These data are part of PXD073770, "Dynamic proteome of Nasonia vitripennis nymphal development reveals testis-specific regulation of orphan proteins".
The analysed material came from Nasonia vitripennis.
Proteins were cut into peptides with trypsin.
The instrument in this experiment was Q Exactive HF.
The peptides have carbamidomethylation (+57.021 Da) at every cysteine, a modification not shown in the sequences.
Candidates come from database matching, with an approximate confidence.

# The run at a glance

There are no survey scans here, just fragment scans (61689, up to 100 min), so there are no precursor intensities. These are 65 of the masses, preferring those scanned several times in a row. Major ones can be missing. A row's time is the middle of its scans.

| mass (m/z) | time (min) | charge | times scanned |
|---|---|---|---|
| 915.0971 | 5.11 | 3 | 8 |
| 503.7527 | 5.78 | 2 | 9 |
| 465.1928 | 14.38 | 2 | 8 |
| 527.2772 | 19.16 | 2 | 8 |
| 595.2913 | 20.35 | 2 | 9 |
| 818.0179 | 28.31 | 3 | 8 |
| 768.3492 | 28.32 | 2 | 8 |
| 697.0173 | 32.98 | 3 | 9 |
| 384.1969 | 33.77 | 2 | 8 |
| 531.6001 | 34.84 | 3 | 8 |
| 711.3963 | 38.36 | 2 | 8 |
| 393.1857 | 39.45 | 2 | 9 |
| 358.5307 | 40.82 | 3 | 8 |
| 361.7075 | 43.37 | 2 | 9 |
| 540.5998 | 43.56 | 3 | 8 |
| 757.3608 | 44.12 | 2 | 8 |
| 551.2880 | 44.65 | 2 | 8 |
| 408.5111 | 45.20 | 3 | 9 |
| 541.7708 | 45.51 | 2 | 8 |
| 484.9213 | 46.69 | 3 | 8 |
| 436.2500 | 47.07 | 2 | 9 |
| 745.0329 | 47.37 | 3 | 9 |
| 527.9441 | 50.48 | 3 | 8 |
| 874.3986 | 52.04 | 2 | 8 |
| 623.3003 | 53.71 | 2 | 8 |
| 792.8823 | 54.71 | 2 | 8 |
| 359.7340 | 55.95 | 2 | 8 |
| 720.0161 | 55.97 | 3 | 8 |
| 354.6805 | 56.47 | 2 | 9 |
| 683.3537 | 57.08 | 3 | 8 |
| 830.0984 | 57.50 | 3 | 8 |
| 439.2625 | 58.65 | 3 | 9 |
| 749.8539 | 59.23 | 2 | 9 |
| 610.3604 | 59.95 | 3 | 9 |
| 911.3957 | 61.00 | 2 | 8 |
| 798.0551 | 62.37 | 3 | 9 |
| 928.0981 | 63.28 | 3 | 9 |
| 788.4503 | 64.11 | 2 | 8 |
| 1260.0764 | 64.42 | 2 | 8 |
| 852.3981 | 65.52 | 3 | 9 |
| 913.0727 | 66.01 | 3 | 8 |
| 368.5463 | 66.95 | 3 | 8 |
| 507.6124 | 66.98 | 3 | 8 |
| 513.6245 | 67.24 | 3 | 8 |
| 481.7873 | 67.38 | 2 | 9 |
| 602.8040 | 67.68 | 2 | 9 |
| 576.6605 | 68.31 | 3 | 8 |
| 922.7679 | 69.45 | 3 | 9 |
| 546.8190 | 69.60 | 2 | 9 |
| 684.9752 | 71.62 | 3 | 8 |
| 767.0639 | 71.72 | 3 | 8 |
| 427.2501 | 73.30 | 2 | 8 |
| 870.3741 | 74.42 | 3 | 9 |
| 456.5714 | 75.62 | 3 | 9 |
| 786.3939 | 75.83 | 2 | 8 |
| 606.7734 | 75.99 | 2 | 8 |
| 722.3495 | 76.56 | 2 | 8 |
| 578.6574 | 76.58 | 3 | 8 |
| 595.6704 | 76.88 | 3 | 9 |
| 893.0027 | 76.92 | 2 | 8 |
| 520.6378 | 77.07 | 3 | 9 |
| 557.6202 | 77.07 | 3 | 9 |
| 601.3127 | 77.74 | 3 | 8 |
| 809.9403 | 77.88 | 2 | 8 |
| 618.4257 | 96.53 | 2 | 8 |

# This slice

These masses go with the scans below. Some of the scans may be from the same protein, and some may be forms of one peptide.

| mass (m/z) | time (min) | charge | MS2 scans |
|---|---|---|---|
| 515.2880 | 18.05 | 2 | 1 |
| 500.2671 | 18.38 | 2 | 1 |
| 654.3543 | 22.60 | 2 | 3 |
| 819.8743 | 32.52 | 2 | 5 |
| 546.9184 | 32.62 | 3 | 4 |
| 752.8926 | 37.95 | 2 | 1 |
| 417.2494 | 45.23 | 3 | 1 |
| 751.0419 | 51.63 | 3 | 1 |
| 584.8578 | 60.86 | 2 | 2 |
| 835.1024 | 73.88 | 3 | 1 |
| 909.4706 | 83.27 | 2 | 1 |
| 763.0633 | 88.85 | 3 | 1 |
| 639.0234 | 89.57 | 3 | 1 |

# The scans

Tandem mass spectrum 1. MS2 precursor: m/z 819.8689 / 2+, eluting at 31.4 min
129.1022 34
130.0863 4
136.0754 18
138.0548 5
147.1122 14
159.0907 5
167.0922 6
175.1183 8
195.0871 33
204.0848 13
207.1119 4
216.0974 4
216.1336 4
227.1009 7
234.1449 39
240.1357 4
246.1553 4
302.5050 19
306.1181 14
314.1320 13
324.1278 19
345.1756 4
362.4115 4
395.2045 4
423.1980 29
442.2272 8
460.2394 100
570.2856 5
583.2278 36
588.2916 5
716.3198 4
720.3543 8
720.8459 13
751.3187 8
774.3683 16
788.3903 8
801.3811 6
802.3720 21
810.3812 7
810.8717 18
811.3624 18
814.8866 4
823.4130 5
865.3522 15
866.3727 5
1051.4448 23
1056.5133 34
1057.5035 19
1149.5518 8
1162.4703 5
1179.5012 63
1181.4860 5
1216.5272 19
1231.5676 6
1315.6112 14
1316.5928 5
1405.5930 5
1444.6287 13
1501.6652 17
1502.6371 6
Interpreted peaks:
147.1122 y_1
234.1449 y_2
460.2394 y_4
588.2916 y_5
774.3683 y_6
1056.5133 y_9
1216.5272 y_10
1315.6112 y_11
1444.6287 y_12
1501.6652 y_13
195.0871 b_2
324.1278 b_3
423.1980 b_4
583.2278 b_5
751.3187 b_7
865.3522 b_8
1051.4448 b_9
1179.5012 b_10
1405.5930 b_12
129.1022 y_1-H2O
130.0863 y_1-NH3
216.1336 y_2-H2O
345.1756 y_3-H2O
442.2272 y_4-H2O
570.2856 y_5-H2O
306.1181 b_3-H2O
1162.4703 b_10-NH3
167.0922 a_2
395.2045 a_4
810.8717 prec-H2O++
811.3624 prec-NH3++
227.1009 int. PE
314.1320 int. PES
159.0907 Imm-W
Suggested sequence: HGEVCPANWQPESK
How sure: very strong
Not ruled out: none close
Source protein: thioredoxin-dependent peroxiredoxin (100679472, A0A7M7GJ63)

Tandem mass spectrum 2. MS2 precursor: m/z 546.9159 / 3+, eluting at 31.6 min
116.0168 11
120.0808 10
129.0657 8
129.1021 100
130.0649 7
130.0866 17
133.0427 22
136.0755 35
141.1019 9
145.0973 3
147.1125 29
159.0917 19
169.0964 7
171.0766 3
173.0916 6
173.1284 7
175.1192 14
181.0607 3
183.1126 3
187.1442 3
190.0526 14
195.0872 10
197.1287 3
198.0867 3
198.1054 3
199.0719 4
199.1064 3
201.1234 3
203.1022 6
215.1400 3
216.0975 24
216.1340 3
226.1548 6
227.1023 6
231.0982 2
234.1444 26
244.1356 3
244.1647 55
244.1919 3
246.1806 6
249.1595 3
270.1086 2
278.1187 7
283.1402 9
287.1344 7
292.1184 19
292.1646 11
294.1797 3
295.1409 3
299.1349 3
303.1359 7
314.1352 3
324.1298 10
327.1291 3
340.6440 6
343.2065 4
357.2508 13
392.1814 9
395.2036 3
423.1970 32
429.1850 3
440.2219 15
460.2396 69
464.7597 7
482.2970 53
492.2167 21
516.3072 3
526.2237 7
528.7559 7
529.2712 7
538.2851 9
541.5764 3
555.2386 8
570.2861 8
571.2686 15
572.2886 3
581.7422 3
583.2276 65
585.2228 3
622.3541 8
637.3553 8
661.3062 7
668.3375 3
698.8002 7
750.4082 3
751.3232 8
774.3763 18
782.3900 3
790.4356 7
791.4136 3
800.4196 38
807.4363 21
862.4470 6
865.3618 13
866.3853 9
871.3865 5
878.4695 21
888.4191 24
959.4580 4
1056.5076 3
The same neutral mass as scan 1, in a different charge state and at about the same time. Shared peaks include scan 1's b_5, b_7, b_8, y_1, y_2, y_4, y_6 and y_9.
Interpreted peaks:
147.1125 y_1
234.1444 y_2
460.2396 y_4
774.3763 y_6
888.4191 y_7
959.4580 y_8
1056.5076 y_9
528.7559 y_9++
195.0872 b_2
324.1298 b_3
423.1970 b_4
583.2276 b_5
292.1184 b_5++
340.6440 b_6++
751.3232 b_7
865.3618 b_8
526.2237 b_9++
129.1021 y_1-H2O
130.0866 y_1-NH3
216.1340 y_2-H2O
173.0916 y_3-H2O++
570.2861 y_5-H2O
571.2686 y_5-NH3
871.3865 y_7-NH3
581.7422 b_10-NH3++
395.2036 a_4
283.1402 int. PAN
314.1352 int. PES
429.1850 int. NWQ
133.0427 Imm-C(cam)
159.0917 Imm-W
Suggested sequence: HGEVCPANWQPESK
How sure: very strong
Not ruled out: none close
Source protein: thioredoxin-dependent peroxiredoxin (100679472, A0A7M7GJ63)

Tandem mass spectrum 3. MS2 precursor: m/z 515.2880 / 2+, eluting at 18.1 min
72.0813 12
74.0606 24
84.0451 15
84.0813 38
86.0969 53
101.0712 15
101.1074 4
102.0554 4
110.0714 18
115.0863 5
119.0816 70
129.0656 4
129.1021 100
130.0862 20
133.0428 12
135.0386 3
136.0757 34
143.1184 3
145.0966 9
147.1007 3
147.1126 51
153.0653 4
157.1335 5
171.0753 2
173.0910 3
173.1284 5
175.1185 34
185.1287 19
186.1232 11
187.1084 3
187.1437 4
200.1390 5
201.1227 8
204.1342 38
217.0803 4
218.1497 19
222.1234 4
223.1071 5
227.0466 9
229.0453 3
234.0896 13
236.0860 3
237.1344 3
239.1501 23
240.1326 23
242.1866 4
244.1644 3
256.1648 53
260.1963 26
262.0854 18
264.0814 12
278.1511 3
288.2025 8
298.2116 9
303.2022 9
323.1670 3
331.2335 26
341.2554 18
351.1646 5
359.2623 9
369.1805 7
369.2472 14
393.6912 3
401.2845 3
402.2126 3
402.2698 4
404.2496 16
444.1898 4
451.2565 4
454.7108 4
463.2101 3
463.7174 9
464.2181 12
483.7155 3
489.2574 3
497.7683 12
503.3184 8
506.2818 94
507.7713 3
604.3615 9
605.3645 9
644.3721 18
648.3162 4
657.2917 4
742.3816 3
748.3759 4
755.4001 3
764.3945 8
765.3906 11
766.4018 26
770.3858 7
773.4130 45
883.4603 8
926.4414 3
Interpreted peaks:
175.1185 y_1
288.2025 y_2
401.2845 y_3
644.3721 y_5
773.4130 y_6
451.2565 y_7++
755.4001 y_6-H2O
239.1501 b_2-H2O
240.1326 b_2-NH3
369.1805 b_3-NH3
101.0712 a_1
506.2818 prec-H2O++
84.0451 Imm-E-H2O
84.0813 Imm-K-NH3
86.0969 Imm-L/I
101.1074 Imm-K
102.0554 Imm-E
Suggested sequence: QKEENLLR
How sure: very strong
Not ruled out: none close
Source protein: U5 small nuclear ribonucleoprotein 200 kDa helicase (100115700, A0A7M7G4R7)

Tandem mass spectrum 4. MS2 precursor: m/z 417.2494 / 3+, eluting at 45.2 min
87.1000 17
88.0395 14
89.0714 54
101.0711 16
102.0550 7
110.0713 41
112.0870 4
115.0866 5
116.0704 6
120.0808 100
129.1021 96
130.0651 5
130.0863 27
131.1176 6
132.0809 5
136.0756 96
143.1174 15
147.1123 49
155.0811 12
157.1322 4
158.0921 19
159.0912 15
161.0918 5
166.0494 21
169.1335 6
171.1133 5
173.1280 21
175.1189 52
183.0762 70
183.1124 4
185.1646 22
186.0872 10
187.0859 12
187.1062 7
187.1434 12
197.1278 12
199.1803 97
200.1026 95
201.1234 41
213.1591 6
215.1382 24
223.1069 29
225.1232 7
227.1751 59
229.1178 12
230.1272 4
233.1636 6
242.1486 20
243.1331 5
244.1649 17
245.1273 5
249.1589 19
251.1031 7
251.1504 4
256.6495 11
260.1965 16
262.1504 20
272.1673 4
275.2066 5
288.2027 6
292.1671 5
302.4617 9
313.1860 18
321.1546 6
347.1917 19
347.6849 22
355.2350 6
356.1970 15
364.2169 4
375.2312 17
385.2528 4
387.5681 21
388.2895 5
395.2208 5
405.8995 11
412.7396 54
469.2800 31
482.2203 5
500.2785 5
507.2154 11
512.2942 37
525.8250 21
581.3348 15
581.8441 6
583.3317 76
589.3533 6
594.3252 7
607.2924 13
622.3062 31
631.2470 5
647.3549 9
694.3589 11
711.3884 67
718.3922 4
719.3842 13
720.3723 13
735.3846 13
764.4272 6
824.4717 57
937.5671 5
Interpreted peaks:
175.1189 y_1
262.1504 y_2
375.2312 y_3
512.2942 y_4
256.6495 y_4++
583.3317 y_5
292.1671 y_5++
711.3884 y_6
356.1970 y_6++
824.4717 y_7
412.7396 y_7++
937.5671 y_8
469.2800 y_8++
525.8250 y_9++
200.1026 b_2
313.1860 b_3
158.0921 y_1-NH3
245.1273 y_2-NH3
694.3589 y_6-NH3
347.1917 y_6-H2O++
347.6849 y_6-NH3++
581.3348 y_10-NH3++
183.0762 b_2-NH3
355.2350 int. QLL
101.0711 Imm-Q
110.0713 Imm-H
112.0870 Imm-R-NH3
Suggested sequence: AQLLLQAHLSR
How sure: very strong
Not ruled out: none close
Source protein: U5 small nuclear ribonucleoprotein 200 kDa helicase (100115700, A0A7M7G4R7)

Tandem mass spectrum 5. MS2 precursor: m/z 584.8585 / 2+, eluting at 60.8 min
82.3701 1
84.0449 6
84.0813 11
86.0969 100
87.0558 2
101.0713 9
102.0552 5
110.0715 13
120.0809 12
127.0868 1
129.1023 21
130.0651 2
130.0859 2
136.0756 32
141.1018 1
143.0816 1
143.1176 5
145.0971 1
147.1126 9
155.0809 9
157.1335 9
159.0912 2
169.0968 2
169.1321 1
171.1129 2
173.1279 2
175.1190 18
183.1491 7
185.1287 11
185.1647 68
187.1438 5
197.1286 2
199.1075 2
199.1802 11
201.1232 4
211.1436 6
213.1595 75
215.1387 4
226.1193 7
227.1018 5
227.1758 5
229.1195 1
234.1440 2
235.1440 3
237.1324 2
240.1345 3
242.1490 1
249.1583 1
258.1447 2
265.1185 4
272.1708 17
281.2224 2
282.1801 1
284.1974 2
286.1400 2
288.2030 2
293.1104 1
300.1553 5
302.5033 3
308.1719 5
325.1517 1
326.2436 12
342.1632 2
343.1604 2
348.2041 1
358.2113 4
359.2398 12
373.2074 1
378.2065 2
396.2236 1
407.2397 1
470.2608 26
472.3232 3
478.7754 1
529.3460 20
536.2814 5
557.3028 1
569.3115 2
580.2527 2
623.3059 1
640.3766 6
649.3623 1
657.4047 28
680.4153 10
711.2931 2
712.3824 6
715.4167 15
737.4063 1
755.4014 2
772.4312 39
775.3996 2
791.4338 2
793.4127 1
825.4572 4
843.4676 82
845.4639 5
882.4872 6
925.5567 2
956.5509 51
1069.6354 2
Interpreted peaks:
175.1190 y_1
288.2030 y_2
359.2398 y_3
472.3232 y_4
529.3460 y_5
657.4047 y_6
772.4312 y_7
843.4676 y_8
956.5509 y_9
478.7754 y_9++
1069.6354 y_10
213.1595 b_2
326.2436 b_3
755.4014 y_7-NH3
378.2065 y_7-NH3++
825.4572 y_8-H2O
185.1647 a_2
143.1176 int. GI-CO
157.1335 int. IA-CO
171.1129 int. GI
185.1287 int. IA
199.1802 int. LI-CO
227.1758 int. LI
242.1490 int. GIA
300.1553 int. IAD
84.0449 Imm-Q-NH3
86.0969 Imm-L/I
101.0713 Imm-Q
Suggested sequence: VLIADQGIALR
How sure: very strong
Not ruled out: none close
Source protein: thioredoxin-dependent peroxiredoxin (100679472, A0A7M7GJ63)

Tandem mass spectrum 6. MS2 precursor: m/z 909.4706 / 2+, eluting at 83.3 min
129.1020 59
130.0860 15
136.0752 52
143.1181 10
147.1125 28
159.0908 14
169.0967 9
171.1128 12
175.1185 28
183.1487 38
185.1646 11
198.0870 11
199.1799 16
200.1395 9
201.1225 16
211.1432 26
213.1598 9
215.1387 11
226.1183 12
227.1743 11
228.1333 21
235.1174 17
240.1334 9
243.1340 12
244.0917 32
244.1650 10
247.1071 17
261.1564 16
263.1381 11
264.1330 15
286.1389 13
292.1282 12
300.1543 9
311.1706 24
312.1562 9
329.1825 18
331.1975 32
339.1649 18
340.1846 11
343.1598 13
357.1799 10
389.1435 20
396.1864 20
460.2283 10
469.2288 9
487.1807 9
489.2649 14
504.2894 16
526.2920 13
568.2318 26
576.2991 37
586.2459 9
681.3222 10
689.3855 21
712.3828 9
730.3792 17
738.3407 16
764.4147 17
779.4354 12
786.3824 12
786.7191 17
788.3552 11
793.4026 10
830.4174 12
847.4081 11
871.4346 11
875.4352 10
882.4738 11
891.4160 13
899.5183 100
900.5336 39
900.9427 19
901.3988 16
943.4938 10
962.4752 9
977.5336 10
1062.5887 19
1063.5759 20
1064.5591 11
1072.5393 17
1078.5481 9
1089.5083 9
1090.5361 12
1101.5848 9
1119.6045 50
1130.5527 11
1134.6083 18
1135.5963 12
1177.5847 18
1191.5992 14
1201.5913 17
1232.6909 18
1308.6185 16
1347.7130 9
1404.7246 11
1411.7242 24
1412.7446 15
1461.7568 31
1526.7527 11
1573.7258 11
Interpreted peaks:
147.1125 y_1
261.1564 y_2
489.2649 y_4
576.2991 y_5
689.3855 y_6
899.5183 y_8
1062.5887 y_9
1119.6045 y_10
1232.6909 y_11
1347.7130 y_12
1404.7246 y_13
1461.7568 y_14
244.0917 b_3
357.1799 b_4
586.2459 b_7
129.1020 y_1-H2O
130.0860 y_1-NH3
1101.5848 y_10-H2O
339.1649 b_4-H2O
396.1864 b_5-H2O
568.2318 b_7-H2O
681.3222 b_8-H2O
738.3407 b_9-H2O
901.3988 b_10-H2O
329.1825 a_4
900.9427 prec-NH3++
228.1333 int. GGL
286.1389 int. GDL
343.1598 int. DLN
136.0752 Imm-Y
Suggested sequence: EGGLGGDLGYPLLSDLNK
How sure: very strong
Not ruled out: none close
Source protein: thioredoxin-dependent peroxiredoxin (100679472, A0A7M7GJ63)

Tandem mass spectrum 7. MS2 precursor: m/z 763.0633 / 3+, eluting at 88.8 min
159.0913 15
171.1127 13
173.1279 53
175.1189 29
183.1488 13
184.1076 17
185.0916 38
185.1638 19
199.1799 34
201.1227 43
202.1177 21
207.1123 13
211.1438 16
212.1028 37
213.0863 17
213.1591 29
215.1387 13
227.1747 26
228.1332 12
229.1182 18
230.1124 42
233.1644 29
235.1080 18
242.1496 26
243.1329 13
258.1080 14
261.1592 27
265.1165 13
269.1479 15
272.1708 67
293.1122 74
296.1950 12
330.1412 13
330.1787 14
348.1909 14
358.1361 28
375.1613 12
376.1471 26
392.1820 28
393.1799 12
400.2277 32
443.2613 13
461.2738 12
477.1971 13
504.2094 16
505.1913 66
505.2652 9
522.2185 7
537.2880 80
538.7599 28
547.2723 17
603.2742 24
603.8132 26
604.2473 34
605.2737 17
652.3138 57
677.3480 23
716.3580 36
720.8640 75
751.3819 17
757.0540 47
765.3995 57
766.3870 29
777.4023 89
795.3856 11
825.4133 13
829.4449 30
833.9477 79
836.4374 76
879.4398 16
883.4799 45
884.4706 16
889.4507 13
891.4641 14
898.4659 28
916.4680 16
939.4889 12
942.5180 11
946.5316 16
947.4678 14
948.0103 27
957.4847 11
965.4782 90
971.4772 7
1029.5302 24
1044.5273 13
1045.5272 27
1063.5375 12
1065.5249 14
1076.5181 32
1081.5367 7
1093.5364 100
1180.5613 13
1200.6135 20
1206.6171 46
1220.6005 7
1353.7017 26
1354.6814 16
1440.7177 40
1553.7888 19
Interpreted peaks:
175.1189 y_1
272.1708 y_2
400.2277 y_3
537.2880 y_4
269.1479 y_4++
652.3138 y_5
765.3995 y_6
836.4374 y_7
965.4782 y_8
1093.5364 y_9
547.2723 y_9++
1206.6171 y_10
603.8132 y_10++
1353.7017 y_11
677.3480 y_11++
1440.7177 y_12
720.8640 y_12++
1553.7888 y_13
777.4023 y_13++
833.9477 y_14++
883.4799 y_15++
948.0103 y_16++
1029.5302 y_17++
230.1124 b_2
393.1799 b_3
522.2185 b_4
947.4678 y_8-H2O
1076.5181 y_9-NH3
538.7599 y_9-NH3++
939.4889 y_16-NH3++
212.1028 b_2-H2O
213.0863 b_2-NH3
375.1613 b_3-H2O
376.1471 b_3-NH3
504.2094 b_4-H2O
505.1913 b_4-NH3
603.2742 b_5-H2O
716.3580 b_6-H2O
829.4449 b_7-H2O
916.4680 b_8-H2O
1063.5375 b_9-H2O
202.1177 a_2
757.0540 prec-H2O+++
173.1279 int. LS-CO
185.1638 int. VL-CO
199.1799 int. LL-CO
201.1227 int. LS
207.1123 int. SF-CO
213.1591 int. VL
227.1747 int. LL
229.1182 int. EV
233.1644 int. FI-CO
235.1080 int. SF
242.1496 int. IQ
258.1080 int. QE
261.1592 int. FI
265.1165 int. TY
293.1122 int. YE
330.1787 int. LSF-H2O
348.1909 int. LSF
392.1820 int. YEV
461.2738 int. LLSF
505.2652 int. YEVL
Suggested sequence: QTYEVLLSFIQEAIDHQPR
How sure: very strong
Not ruled out: none close
Source protein: U5 small nuclear ribonucleoprotein 200 kDa helicase (100115700, A0A7M7G4R7)

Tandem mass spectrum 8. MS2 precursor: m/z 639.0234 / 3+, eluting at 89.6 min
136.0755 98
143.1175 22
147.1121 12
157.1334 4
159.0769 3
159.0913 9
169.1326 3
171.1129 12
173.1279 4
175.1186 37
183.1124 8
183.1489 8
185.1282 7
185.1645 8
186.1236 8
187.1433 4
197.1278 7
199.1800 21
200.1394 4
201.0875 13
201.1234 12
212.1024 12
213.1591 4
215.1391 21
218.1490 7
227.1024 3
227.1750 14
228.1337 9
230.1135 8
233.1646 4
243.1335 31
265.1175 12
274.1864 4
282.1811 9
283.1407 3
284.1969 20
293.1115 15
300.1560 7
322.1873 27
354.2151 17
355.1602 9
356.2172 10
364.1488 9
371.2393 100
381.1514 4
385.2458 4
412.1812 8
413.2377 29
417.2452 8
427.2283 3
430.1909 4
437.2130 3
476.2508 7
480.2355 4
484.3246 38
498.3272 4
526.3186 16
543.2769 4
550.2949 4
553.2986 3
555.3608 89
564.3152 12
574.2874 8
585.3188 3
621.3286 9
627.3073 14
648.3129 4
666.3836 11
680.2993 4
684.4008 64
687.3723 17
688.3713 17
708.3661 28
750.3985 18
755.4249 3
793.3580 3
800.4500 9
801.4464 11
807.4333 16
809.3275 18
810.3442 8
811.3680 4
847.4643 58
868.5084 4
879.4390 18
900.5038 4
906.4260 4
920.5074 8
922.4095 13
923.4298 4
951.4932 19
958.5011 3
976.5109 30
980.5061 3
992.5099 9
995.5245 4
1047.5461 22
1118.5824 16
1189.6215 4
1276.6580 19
Interpreted peaks:
175.1186 y_1
274.1864 y_2
371.2393 y_3
186.1236 y_3++
484.3246 y_4
555.3608 y_5
684.4008 y_6
847.4643 y_7
976.5109 y_8
1047.5461 y_9
1118.5824 y_10
1189.6215 y_11
1276.6580 y_12
171.1129 b_2
284.1969 b_3
413.2377 b_4
526.3186 b_5
868.5084 b_9
354.2151 y_3-NH3
958.5011 y_8-H2O
807.4333 y_15-H2O++
920.5074 y_17-H2O++
143.1175 a_2
385.2458 a_4
498.3272 a_5
157.1334 int. AI-CO
159.0769 int. SA
169.1326 int. PV-CO
173.1279 int. IS-CO
183.1124 int. IS-H2O
185.1282 int. AI
197.1278 int. PV
199.1800 int. LI-CO
201.0875 int. AE
201.1234 int. IS
212.1024 int. SAA-H2O
215.1391 int. IE-CO
227.1750 int. LI
230.1135 int. SAA
243.1335 int. IE
265.1175 int. EY-CO
293.1115 int. EY
356.2172 int. LIE
364.1488 int. AEY
136.0755 Imm-Y
Suggested sequence: GLIEIISAAAEYEAIPVR
How sure: very strong
Not ruled out: none close
Source protein: U5 small nuclear ribonucleoprotein 200 kDa helicase (100115700, A0A7M7G4R7)
Likely co-fragmented peptide: LPAIYEIYPNLFFDAK (3+, m/z 638.67): y_1 147.1121, y_2 218.1490, b_3 282.1811, b_6 687.3723, b_7 800.4500, y_8 951.4932

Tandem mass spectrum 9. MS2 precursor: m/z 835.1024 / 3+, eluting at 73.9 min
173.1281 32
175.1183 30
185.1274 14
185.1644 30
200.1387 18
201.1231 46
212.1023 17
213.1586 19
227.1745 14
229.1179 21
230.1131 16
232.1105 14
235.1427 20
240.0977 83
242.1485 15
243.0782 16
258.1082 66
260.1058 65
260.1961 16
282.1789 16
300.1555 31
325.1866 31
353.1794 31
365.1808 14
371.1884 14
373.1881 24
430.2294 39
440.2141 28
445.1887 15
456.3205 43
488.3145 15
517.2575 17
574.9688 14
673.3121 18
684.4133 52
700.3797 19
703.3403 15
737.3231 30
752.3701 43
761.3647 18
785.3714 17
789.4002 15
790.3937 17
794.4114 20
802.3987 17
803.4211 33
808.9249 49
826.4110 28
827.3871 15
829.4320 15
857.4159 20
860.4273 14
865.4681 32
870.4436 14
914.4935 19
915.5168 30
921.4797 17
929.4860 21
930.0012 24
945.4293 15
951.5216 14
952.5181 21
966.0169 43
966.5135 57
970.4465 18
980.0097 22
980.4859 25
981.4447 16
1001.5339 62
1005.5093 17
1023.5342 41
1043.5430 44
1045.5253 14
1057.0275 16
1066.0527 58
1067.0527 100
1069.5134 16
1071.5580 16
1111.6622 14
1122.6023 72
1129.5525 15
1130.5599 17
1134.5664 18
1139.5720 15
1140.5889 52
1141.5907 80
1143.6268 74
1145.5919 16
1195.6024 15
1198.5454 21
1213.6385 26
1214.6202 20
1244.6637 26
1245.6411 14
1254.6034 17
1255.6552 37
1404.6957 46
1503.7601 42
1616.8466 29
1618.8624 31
Interpreted peaks:
175.1183 y_1
488.3145 y_4
1143.6268 y_9
1244.6637 y_10
1404.6957 y_11
1503.7601 y_12
1616.8466 y_13
808.9249 y_13++
865.4681 y_14++
929.4860 y_15++
980.0097 y_16++
1023.5342 y_17++
1067.0527 y_18++
258.1082 b_2
371.1884 b_3
240.0977 b_2-H2O
353.1794 b_3-H2O
440.2141 b_4-H2O
230.1131 a_2
829.4320 prec-NH3+++
373.1881 int. IVC
430.2294 int. STQI
Suggested sequence: EQISSTQIIVCTPEKWDVITR
How sure: very strong
Not ruled out: none close
Source protein: U5 small nuclear ribonucleoprotein 200 kDa helicase (100115700, A0A7M7G4R7)

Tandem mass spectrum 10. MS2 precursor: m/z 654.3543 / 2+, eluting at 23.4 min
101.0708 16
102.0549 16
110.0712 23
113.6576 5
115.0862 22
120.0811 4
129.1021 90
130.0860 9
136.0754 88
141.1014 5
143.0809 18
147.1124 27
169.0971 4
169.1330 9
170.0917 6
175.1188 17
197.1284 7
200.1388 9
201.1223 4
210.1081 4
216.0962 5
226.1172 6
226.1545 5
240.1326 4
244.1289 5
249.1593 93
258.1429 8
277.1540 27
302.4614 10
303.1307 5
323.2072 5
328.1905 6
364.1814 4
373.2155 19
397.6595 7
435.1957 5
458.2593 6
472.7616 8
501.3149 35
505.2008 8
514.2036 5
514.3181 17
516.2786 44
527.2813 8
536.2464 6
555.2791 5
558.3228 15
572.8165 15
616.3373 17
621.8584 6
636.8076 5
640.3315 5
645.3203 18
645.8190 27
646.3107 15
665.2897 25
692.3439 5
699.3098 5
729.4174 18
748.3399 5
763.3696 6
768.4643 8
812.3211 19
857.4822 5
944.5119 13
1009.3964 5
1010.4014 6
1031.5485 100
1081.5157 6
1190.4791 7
Interpreted peaks:
175.1188 y_1
373.2155 y_3
501.3149 y_4
616.3373 y_5
729.4174 y_6
857.4822 y_7
944.5119 y_8
472.7616 y_8++
1031.5485 y_9
516.2786 y_9++
572.8165 y_10++
277.1540 b_2
364.1814 b_3
249.1593 a_2
201.1223 int. IS
216.0962 int. SQ
226.1545 int. KP
244.1289 int. DK
303.1307 int. SSQ
101.0708 Imm-Q
136.0754 Imm-Y
Suggested sequence: YISSQLDKPTR
How sure: very strong
Not ruled out: none close
Source protein: U5 small nuclear ribonucleoprotein 200 kDa helicase (100115700, A0A7M7G4R7)
Likely co-fragmented peptide: RYDTEM[+15.9949]QSYIPPKGEK (3+, m/z 653.31): y_1 147.1124, b_3 435.1957, b_4 536.2464, y_5 558.3228, b_5 665.2897, y_7 768.4643, b_6 812.3211, b_9 1190.4791

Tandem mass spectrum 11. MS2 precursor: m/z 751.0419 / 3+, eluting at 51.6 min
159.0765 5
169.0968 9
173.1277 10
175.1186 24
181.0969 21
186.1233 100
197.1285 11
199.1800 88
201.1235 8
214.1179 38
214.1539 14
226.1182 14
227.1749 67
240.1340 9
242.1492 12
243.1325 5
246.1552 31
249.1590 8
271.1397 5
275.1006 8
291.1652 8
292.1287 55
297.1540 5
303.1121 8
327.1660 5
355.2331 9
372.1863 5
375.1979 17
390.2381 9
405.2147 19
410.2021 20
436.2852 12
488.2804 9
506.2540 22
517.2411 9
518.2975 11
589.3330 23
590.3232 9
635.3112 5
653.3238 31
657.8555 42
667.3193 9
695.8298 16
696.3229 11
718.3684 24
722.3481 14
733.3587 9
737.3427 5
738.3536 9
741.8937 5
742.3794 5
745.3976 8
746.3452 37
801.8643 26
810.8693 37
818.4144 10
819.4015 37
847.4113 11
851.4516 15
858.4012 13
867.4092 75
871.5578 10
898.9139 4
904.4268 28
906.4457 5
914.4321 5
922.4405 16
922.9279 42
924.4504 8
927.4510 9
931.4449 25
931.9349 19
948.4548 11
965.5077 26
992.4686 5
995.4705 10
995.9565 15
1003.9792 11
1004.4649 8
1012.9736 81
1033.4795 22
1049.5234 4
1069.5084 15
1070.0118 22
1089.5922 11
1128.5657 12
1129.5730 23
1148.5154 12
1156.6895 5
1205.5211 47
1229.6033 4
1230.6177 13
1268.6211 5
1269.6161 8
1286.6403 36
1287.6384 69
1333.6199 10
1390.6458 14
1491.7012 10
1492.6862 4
Interpreted peaks:
175.1186 y_1
246.1552 y_2
375.1979 y_3
488.2804 y_4
589.3330 y_5
718.3684 y_6
847.4113 y_7
904.4268 y_8
1033.4795 y_9
517.2411 y_9++
1148.5154 y_10
1205.5211 y_11
1333.6199 y_12
667.3193 y_12++
1390.6458 y_13
695.8298 y_13++
1491.7012 y_14
746.3452 y_14++
810.8693 y_15++
867.4092 y_16++
931.4449 y_17++
1012.9736 y_18++
1069.5084 y_19++
227.1749 b_2
390.2381 b_3
518.2975 b_4
737.3427 y_14-H2O++
801.8643 y_15-H2O++
858.4012 y_16-H2O++
922.4405 y_17-H2O++
922.9279 y_17-NH3++
1003.9792 y_18-H2O++
1004.4649 y_18-NH3++
199.1800 a_2
159.0765 int. TG
186.1233 int. GK
214.1539 int. QL-CO
242.1492 int. QL
243.1325 int. LE
292.1287 int. YQ
405.2147 int. LYQ
1070.0118 y_19++ 13C
Suggested sequence: ILYQLETGKGDEGEETIEAR
How sure: very strong
Not ruled out: none close
Source protein: U5 small nuclear ribonucleoprotein 200 kDa helicase (100115700, A0A7M7G4R7)

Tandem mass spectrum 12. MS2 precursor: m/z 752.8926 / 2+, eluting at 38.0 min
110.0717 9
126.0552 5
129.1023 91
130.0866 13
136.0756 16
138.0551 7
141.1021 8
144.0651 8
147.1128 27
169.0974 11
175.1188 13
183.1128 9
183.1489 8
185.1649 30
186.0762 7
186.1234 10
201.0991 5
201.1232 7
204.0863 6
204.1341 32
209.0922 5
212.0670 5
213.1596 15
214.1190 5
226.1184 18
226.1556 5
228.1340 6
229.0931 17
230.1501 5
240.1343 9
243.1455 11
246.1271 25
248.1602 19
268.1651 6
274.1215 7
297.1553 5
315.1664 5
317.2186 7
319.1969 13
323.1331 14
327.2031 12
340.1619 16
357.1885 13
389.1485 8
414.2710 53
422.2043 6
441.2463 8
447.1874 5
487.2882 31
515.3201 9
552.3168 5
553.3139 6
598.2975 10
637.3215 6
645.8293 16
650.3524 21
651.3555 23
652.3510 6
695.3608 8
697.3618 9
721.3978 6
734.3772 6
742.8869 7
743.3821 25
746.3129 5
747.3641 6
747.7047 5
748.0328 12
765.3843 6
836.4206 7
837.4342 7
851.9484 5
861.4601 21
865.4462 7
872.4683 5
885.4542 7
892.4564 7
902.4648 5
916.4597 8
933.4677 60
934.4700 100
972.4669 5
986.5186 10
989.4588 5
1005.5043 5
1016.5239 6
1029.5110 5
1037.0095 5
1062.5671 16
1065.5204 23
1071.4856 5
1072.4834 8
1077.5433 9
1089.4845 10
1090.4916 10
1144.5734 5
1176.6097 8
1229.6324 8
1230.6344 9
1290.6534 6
Interpreted peaks:
147.1128 y_1
861.4601 y_7
1077.5433 y_9
228.1340 b_2
315.1664 b_3
129.1023 y_1-H2O
130.0866 y_1-NH3
297.1553 b_3-H2O
Suggested sequence: LNSLTDPNAEFRK
How sure: strong
Not ruled out: none close
Source protein: Cytochrome P450 (100121139, A0A7M6UFX5)

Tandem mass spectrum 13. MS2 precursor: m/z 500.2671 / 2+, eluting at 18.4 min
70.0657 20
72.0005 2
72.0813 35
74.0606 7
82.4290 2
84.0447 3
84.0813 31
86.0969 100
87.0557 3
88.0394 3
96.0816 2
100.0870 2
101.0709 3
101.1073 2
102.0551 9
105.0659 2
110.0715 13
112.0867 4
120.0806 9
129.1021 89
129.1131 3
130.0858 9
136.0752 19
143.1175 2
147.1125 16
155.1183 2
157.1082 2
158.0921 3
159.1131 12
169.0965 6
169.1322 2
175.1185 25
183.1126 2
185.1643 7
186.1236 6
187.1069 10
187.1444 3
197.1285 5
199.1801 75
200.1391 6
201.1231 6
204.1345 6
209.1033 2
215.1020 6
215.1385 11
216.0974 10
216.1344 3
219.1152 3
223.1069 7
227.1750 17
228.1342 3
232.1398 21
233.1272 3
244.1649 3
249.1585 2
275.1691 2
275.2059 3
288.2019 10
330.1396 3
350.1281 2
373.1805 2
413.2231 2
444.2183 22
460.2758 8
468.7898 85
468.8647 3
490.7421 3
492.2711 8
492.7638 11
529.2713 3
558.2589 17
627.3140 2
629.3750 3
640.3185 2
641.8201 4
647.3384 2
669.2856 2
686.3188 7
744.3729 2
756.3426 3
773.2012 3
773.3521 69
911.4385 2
Interpreted peaks:
175.1185 y_1
232.1398 y_2
444.2183 y_4
558.2589 y_5
686.3188 y_6
773.3521 y_7
227.1750 b_2
157.1082 y_1-H2O
158.0921 y_1-NH3
330.1396 y_3-NH3
199.1801 a_2
183.1126 int. IS-H2O
201.1231 int. IS
216.0974 int. SQ
70.0657 Imm-P
84.0447 Imm-Q-NH3
86.0969 Imm-L/I
87.0557 Imm-N
88.0394 Imm-D
101.0709 Imm-Q
112.0867 Imm-R-NH3
129.1131 Imm-R
Suggested sequence: LISQNPDGR
How sure: very strong
Not ruled out: none close
Source protein: U5 small nuclear ribonucleoprotein 200 kDa helicase (100115700, A0A7M7G4R7)

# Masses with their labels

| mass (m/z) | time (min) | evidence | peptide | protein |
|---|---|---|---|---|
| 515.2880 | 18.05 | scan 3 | QKEENLLR | U5 small nuclear ribonucleoprotein 200 kDa helicase (A0A7M7G4R7) |
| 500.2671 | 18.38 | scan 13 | LISQNPDGR | U5 small nuclear ribonucleoprotein 200 kDa helicase (A0A7M7G4R7) |
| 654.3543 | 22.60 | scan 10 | YISSQLDKPTR | U5 small nuclear ribonucleoprotein 200 kDa helicase (A0A7M7G4R7) |
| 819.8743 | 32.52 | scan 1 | HGEVCPANWQPESK | thioredoxin-dependent peroxiredoxin (A0A7M7GJ63) |
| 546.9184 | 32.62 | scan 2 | HGEVCPANWQPESK | thioredoxin-dependent peroxiredoxin (A0A7M7GJ63) |
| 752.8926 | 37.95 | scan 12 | LNSLTDPNAEFRK | Cytochrome P450 (A0A7M6UFX5) |
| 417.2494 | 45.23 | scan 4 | AQLLLQAHLSR | U5 small nuclear ribonucleoprotein 200 kDa helicase (A0A7M7G4R7) |
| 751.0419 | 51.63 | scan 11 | ILYQLETGKGDEGEETIEAR | U5 small nuclear ribonucleoprotein 200 kDa helicase (A0A7M7G4R7) |
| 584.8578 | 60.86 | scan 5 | VLIADQGIALR | thioredoxin-dependent peroxiredoxin (A0A7M7GJ63) |
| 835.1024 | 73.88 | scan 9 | EQISSTQIIVCTPEKWDVITR | U5 small nuclear ribonucleoprotein 200 kDa helicase (A0A7M7G4R7) |
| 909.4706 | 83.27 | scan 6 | EGGLGGDLGYPLLSDLNK | thioredoxin-dependent peroxiredoxin (A0A7M7GJ63) |
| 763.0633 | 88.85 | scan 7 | QTYEVLLSFIQEAIDHQPR | U5 small nuclear ribonucleoprotein 200 kDa helicase (A0A7M7G4R7) |
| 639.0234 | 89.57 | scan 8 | GLIEIISAAAEYEAIPVR | U5 small nuclear ribonucleoprotein 200 kDa helicase (A0A7M7G4R7) |

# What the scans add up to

- Scans 1, 2, 5 and 6: 3 peptides of thioredoxin-dependent peroxiredoxin (100679472, A0A7M7GJ63). These scans cover residues 135-152, 160-170 and 211-224 of its 241 residues.
- Scans 3, 4, 7, 8, 9, 10, 11 and 13: 8 peptides of U5 small nuclear ribonucleoprotein 200 kDa helicase (100115700, A0A7M7G4R7). These scans cover residues 111-129, 354-373, 568-588, 1357-1365, 1465-1475, 1833-1858 and 1880-1890 of its 2129 residues.